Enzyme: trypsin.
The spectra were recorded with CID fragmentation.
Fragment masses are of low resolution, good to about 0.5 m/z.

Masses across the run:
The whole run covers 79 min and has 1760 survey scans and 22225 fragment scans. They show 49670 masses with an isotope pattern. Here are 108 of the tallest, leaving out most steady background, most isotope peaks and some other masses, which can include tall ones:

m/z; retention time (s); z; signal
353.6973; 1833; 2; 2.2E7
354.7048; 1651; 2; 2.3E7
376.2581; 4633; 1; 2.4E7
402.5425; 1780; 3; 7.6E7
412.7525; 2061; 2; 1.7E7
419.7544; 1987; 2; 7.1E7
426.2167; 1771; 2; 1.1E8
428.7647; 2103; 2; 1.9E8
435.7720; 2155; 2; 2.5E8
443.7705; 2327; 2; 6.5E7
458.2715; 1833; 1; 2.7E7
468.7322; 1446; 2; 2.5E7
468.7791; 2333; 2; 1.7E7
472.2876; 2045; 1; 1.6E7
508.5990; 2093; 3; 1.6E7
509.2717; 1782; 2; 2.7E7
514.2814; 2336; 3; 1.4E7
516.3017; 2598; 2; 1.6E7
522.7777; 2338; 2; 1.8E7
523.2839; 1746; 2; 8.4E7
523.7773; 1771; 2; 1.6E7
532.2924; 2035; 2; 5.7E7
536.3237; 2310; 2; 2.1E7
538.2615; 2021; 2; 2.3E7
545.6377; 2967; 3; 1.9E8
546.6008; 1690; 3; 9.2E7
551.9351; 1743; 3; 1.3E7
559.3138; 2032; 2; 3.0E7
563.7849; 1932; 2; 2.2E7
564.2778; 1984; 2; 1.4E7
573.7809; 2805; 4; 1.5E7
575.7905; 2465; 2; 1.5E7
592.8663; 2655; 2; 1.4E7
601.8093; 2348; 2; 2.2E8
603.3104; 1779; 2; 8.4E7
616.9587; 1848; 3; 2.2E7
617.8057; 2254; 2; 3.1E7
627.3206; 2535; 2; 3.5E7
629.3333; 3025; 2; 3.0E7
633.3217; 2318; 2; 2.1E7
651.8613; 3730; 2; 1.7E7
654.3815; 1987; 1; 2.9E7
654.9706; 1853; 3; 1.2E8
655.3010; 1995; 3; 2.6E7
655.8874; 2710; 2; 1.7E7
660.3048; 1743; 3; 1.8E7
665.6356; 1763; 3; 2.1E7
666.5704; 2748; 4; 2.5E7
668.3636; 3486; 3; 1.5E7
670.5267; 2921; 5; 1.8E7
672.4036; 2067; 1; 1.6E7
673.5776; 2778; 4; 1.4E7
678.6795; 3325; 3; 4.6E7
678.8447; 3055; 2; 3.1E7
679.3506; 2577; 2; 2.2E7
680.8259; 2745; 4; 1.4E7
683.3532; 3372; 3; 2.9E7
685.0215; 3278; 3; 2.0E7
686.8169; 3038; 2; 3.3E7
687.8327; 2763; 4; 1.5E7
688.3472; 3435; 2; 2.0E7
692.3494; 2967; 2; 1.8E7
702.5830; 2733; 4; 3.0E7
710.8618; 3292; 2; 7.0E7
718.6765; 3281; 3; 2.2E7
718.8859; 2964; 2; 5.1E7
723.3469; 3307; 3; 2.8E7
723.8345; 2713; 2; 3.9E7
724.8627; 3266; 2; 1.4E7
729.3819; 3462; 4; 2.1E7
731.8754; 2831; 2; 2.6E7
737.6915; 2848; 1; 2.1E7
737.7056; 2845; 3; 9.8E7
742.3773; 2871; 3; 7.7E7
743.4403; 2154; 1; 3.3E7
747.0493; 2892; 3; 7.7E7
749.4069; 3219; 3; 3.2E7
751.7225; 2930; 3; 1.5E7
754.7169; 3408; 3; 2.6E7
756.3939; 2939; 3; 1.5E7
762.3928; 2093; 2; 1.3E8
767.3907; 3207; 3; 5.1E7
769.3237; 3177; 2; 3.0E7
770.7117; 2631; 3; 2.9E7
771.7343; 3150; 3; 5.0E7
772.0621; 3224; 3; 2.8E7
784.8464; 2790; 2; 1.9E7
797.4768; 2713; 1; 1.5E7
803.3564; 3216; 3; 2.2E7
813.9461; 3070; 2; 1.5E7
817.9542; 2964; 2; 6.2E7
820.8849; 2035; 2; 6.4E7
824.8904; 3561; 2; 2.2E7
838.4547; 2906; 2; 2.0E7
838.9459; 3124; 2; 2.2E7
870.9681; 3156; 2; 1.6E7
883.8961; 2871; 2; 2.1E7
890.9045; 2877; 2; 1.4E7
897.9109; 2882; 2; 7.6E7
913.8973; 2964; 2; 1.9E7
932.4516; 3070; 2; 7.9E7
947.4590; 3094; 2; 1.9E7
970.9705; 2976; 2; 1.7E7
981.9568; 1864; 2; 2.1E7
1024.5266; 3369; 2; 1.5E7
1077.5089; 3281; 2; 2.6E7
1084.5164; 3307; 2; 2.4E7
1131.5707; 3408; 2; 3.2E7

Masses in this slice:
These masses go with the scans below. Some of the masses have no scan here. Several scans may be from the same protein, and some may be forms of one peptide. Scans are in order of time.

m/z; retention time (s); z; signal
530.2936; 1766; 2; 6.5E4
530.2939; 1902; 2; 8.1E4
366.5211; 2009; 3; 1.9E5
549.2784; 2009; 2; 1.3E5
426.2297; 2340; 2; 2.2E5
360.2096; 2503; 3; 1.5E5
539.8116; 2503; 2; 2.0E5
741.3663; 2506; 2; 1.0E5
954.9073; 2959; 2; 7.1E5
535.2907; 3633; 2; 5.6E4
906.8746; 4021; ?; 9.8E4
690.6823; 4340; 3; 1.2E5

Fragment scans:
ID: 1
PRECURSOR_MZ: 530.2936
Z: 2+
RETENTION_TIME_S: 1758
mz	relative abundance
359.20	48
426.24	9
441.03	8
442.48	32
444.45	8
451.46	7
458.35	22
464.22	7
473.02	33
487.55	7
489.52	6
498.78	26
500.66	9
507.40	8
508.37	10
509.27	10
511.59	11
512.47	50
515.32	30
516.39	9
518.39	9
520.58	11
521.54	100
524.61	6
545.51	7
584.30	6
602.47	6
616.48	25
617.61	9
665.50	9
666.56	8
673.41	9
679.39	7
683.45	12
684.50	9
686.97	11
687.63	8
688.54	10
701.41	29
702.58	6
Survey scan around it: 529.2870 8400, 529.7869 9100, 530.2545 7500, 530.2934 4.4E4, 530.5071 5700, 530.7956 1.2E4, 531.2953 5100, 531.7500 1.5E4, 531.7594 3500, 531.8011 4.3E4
Identified fragments: 444.45 y4; 545.51 y5 +T; 515.32 b6; 426.24 b5-H2O or y4-H2O; 616.48 y6 or b7; 687.63 y7 or b8; 521.54 p-H2O^2; 516.39 b6 isotope
Match: TEAAAATAVVR (30%)

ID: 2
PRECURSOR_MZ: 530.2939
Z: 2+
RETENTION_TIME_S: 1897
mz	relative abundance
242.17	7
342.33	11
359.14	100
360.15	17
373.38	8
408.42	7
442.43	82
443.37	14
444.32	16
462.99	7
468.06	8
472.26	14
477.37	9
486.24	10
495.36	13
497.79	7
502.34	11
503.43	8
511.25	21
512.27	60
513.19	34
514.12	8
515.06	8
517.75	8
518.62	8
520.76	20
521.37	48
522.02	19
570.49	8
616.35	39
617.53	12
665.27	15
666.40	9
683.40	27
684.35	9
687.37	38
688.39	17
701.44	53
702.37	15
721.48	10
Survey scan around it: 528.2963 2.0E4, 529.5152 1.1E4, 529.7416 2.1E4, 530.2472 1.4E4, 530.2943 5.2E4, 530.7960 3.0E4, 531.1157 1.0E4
Identified fragments: 373.38 y3 +VVR; 444.32 y4 +A; 616.35 y6 or b7; 687.37 y7 or b8; 521.37 p-H2O^2
Match: TEAAAATAVVR (95%)

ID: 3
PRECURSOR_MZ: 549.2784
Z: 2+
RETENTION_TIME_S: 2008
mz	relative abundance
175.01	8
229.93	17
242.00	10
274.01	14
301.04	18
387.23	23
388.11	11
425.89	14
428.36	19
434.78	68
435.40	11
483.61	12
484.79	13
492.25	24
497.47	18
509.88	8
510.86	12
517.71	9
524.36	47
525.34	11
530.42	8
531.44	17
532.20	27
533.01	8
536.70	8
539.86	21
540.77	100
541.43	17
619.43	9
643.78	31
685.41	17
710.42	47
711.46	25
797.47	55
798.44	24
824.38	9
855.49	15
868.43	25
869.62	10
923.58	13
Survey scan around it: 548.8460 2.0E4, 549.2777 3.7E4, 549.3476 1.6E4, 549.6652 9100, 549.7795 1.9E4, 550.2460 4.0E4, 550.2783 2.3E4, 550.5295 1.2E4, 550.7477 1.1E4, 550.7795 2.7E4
Identified fragments: 175.01 y1 +R; 274.01 y2 +V; 387.23 y3 +L; 524.36 y4 +H; 710.42 y5 +W; 797.47 y6 +S; 868.43 y7 +A; 434.78 y7^2; 492.25 y8^2 +D; 229.93 b2 +ND; 301.04 b3 +A; 824.38 b7; 923.58 b8 +V; 525.34 y4 isotope; 711.46 y5 isotope; 798.44 y6 isotope; 869.62 y7 isotope
Match: NDASWHLVR (99%)

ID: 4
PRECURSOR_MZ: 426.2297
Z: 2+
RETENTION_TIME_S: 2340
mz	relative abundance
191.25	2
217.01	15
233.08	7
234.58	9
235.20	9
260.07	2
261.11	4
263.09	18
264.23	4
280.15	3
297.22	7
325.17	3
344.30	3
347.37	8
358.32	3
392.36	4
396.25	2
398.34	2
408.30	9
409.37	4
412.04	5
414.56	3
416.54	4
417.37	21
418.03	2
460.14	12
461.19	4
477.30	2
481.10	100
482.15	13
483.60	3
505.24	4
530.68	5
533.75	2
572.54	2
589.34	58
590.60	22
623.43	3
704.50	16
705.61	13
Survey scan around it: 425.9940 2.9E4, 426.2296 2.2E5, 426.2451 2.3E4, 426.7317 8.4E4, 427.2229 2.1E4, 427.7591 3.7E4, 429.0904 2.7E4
Identified fragments: 347.37 y3 +SLK; 460.14 y4 +L; 589.34 y5 +Q[Deamidated]; 704.50 y6 +D; 263.09 b2 +FD; 392.36 b3 +Q[Deamidated]; 505.24 b4 +L; 235.20 a2; 477.30 a4; 417.37 p-H2O^2; 461.19 y4 isotope
Match: FDQ[Deamidated]LSLK (99%)

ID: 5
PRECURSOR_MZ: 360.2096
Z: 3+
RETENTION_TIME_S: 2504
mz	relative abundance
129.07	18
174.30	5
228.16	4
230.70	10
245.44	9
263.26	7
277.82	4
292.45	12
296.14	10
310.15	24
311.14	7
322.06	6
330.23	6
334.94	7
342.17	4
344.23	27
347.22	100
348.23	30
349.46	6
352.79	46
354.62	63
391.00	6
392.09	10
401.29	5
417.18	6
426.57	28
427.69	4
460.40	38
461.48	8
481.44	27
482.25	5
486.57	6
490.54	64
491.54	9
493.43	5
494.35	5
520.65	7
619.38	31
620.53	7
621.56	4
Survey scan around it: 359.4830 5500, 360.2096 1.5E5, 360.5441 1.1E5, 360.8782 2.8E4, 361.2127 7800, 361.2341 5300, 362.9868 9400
Compared with scan 4, the neutral mass is about 227.16 Da heavier. The peaks in common include scan 4's y3 and y4. Shifted by that mass: scan 4's b3 to 619.38 (b5 here).
Identified fragments: 347.22 y3 +SLK; 174.30 y3^2; 460.40 y4 +L; 230.70 y4^2; 352.79 y6^2 +DQ[Deamidated]; 426.57 y7^2 +F; 490.54 y8^2 +K; 228.16 b2 +VK; 619.38 b5 +FDQ[Deamidated]; 310.15 b5^2; 129.07 y1-H2O; 330.23 y3-NH3; 481.44 y8-H2O^2; 354.62 p-H2O^3; 461.48 y4 isotope; 620.53 b5 isotope
Match: VKFDQ[Deamidated]LSLK (90%)

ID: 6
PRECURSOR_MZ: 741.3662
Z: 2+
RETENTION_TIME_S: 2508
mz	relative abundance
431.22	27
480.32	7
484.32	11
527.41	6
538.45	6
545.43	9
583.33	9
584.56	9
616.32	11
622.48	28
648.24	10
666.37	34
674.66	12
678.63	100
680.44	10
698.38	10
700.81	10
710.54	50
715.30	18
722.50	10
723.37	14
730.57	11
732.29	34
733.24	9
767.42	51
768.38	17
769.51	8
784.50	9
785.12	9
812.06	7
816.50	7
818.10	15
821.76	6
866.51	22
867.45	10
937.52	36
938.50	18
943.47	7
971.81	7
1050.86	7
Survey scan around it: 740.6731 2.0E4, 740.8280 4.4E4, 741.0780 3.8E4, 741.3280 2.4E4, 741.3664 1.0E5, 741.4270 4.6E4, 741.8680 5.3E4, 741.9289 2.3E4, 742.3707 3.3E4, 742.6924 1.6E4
Identified fragments: 480.32 y4; 666.37 y6 +GE; 767.42 y7 +T; 866.51 y8 +V; 937.52 y9 +A; 545.43 b5; 616.32 b6 +A; 715.30 b7 +V; 816.50 b8 +T; 527.41 b5-H2O; 698.38 b7-NH3; 732.29 p-H2O^2; 768.38 y7 isotope; 867.45 y8 isotope; 938.50 y9 isotope
Match: TN[Deamidated]NTLAVTGEAFSR (45%); TNN[Deamidated]TLAVTGEAFSR (40%)

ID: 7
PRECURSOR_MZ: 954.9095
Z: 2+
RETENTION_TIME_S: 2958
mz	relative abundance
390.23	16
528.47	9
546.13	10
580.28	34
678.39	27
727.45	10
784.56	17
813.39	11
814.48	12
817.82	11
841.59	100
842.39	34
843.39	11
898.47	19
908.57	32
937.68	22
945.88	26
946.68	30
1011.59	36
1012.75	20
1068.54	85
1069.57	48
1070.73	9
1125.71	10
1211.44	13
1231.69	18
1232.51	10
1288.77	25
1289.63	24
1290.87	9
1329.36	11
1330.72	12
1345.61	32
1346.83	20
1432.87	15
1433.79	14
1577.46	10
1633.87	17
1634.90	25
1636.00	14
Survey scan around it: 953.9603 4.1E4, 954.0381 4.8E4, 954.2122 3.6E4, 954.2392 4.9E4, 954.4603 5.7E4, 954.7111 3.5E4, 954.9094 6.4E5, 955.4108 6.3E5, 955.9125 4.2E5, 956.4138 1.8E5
Identified fragments: 784.56 y7; 1125.71 b9; 1288.77 b10 +Y; 1345.61 b11 +G; 1432.87 b12 +S; 390.23 y3 or b3; 945.88 p-H2O^2; 1289.63 b10 isotope; 1433.79 b12 isotope
Match: EIM[Oxidation]KAYEEDYGSSLEE (35%)

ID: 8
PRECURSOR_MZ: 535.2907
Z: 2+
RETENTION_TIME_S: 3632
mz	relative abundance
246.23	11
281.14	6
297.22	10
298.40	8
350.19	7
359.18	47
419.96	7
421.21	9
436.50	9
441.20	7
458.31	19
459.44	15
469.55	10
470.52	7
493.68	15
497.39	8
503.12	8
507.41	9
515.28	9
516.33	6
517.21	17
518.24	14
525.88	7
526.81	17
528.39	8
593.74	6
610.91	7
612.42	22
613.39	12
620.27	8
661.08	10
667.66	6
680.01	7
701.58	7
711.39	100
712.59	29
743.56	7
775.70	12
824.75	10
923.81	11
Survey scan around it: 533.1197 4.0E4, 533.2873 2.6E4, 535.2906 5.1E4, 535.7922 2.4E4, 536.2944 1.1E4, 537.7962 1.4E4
Identified fragments: 246.23 y2 +VQ; 359.18 y3 +L; 458.31 y4 +V; 775.70 y7 +PGY; 612.42 b5; 711.39 b6 +V; 824.75 b7 +L; 923.81 b8 +V; 712.59 b6 isotope
Match: FFPGYVLVQ (95%)

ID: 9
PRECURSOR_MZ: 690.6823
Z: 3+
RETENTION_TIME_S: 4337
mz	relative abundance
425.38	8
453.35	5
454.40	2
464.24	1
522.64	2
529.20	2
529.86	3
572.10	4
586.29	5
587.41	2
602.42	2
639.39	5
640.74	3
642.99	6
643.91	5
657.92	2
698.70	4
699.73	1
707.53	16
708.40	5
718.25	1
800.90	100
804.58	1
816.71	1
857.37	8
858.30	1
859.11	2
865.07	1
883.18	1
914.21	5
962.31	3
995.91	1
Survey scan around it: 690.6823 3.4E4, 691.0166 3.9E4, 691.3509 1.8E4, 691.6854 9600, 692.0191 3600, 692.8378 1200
Identified fragments: 529.86 y9^2; 586.29 y10^2 +L; 642.99 y11^2 +L; 707.53 y12^2 +E; 800.90 y13^2 +W; 857.37 y14^2 +I; 453.35 b4-H2O; 639.39 b5-H2O
Match: EDLIWELLNQAQEHFGK (98%)

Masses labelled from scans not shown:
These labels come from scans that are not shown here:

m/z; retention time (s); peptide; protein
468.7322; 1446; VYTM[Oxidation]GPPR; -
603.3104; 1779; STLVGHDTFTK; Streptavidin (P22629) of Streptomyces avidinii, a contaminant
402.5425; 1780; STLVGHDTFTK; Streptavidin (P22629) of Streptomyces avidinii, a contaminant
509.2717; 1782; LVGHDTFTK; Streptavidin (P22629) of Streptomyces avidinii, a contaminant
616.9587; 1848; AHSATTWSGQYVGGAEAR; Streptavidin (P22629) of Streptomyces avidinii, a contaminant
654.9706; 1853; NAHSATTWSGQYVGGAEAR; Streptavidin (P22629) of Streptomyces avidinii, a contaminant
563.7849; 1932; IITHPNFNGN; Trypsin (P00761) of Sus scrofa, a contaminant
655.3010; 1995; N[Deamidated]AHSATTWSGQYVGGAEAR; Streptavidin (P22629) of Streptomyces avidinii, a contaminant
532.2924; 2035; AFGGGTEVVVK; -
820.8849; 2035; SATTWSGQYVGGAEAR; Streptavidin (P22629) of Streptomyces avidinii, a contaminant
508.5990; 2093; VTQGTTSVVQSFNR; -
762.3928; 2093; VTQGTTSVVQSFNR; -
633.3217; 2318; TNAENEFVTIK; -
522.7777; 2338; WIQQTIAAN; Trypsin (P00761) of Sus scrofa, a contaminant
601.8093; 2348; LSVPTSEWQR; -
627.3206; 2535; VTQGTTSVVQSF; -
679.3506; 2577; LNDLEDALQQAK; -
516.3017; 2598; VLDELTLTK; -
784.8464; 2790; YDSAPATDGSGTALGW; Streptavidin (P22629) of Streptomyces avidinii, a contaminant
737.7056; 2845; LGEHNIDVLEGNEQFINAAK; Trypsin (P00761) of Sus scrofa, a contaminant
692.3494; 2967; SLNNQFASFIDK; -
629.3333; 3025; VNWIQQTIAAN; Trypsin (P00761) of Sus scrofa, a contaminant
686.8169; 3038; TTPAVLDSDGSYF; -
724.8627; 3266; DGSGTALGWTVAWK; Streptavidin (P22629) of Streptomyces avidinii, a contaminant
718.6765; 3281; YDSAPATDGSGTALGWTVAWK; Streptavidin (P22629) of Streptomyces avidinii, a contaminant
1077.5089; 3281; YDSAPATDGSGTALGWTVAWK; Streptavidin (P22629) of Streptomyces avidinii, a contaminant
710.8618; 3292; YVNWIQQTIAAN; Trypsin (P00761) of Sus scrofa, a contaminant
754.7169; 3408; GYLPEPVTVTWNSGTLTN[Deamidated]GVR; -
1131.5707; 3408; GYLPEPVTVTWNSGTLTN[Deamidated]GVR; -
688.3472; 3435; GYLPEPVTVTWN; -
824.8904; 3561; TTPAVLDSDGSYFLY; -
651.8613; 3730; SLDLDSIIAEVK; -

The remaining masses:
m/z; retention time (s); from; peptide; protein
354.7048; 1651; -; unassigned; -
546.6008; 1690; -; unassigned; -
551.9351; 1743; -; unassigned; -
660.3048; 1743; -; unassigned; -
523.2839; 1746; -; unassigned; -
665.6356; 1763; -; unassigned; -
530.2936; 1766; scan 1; TEAAAATAVVR (only a guess); -
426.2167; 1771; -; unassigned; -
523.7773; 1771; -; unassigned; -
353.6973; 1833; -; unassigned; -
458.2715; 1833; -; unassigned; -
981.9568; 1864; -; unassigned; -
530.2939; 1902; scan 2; TEAAAATAVVR; -
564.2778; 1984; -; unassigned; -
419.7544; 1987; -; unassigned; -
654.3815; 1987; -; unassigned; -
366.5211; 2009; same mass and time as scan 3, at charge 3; NDASWHLVR; -
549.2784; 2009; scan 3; NDASWHLVR; -
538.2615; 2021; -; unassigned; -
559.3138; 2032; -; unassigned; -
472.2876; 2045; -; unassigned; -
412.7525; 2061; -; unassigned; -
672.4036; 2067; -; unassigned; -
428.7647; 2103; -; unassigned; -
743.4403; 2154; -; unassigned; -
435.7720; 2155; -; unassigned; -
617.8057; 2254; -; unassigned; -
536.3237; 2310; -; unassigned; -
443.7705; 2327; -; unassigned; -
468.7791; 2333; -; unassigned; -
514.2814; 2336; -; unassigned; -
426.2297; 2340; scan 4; FDQ[Deamidated]LSLK; -
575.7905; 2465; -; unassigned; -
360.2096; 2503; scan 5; VKFDQ[Deamidated]LSLK; -
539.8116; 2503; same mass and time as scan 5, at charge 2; VKFDQ[Deamidated]LSLK; -
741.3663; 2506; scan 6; TN[Deamidated]NTLAVTGEAFSR (site uncertain); -
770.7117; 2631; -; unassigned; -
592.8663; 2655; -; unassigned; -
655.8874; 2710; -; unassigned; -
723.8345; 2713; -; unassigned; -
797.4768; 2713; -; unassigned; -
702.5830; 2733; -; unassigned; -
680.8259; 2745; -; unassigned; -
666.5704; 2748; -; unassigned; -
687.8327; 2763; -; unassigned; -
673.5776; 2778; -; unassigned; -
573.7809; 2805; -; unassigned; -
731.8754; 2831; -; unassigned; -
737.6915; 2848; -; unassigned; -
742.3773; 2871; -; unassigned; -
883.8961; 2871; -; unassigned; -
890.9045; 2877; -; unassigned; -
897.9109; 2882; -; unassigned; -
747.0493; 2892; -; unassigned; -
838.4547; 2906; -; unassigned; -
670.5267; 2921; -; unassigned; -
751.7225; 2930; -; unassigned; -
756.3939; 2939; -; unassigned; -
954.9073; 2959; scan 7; EIM[Oxidation]KAYEEDYGSSLEE (only a guess); -
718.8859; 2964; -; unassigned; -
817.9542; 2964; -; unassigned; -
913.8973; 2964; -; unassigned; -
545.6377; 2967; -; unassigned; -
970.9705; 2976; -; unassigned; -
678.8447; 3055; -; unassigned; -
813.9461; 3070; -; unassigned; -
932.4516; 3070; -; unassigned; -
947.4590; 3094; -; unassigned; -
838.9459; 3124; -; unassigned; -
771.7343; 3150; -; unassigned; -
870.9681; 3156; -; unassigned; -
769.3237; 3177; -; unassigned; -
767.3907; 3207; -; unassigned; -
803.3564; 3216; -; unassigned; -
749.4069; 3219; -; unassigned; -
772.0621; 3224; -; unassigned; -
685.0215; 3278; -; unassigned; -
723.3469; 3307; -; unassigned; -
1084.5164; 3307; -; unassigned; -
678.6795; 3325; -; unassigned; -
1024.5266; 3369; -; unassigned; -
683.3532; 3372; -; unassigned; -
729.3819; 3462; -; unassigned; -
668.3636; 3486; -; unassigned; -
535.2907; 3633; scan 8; FFPGYVLVQ; -
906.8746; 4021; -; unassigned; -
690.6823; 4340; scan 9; EDLIWELLNQAQEHFGK; -
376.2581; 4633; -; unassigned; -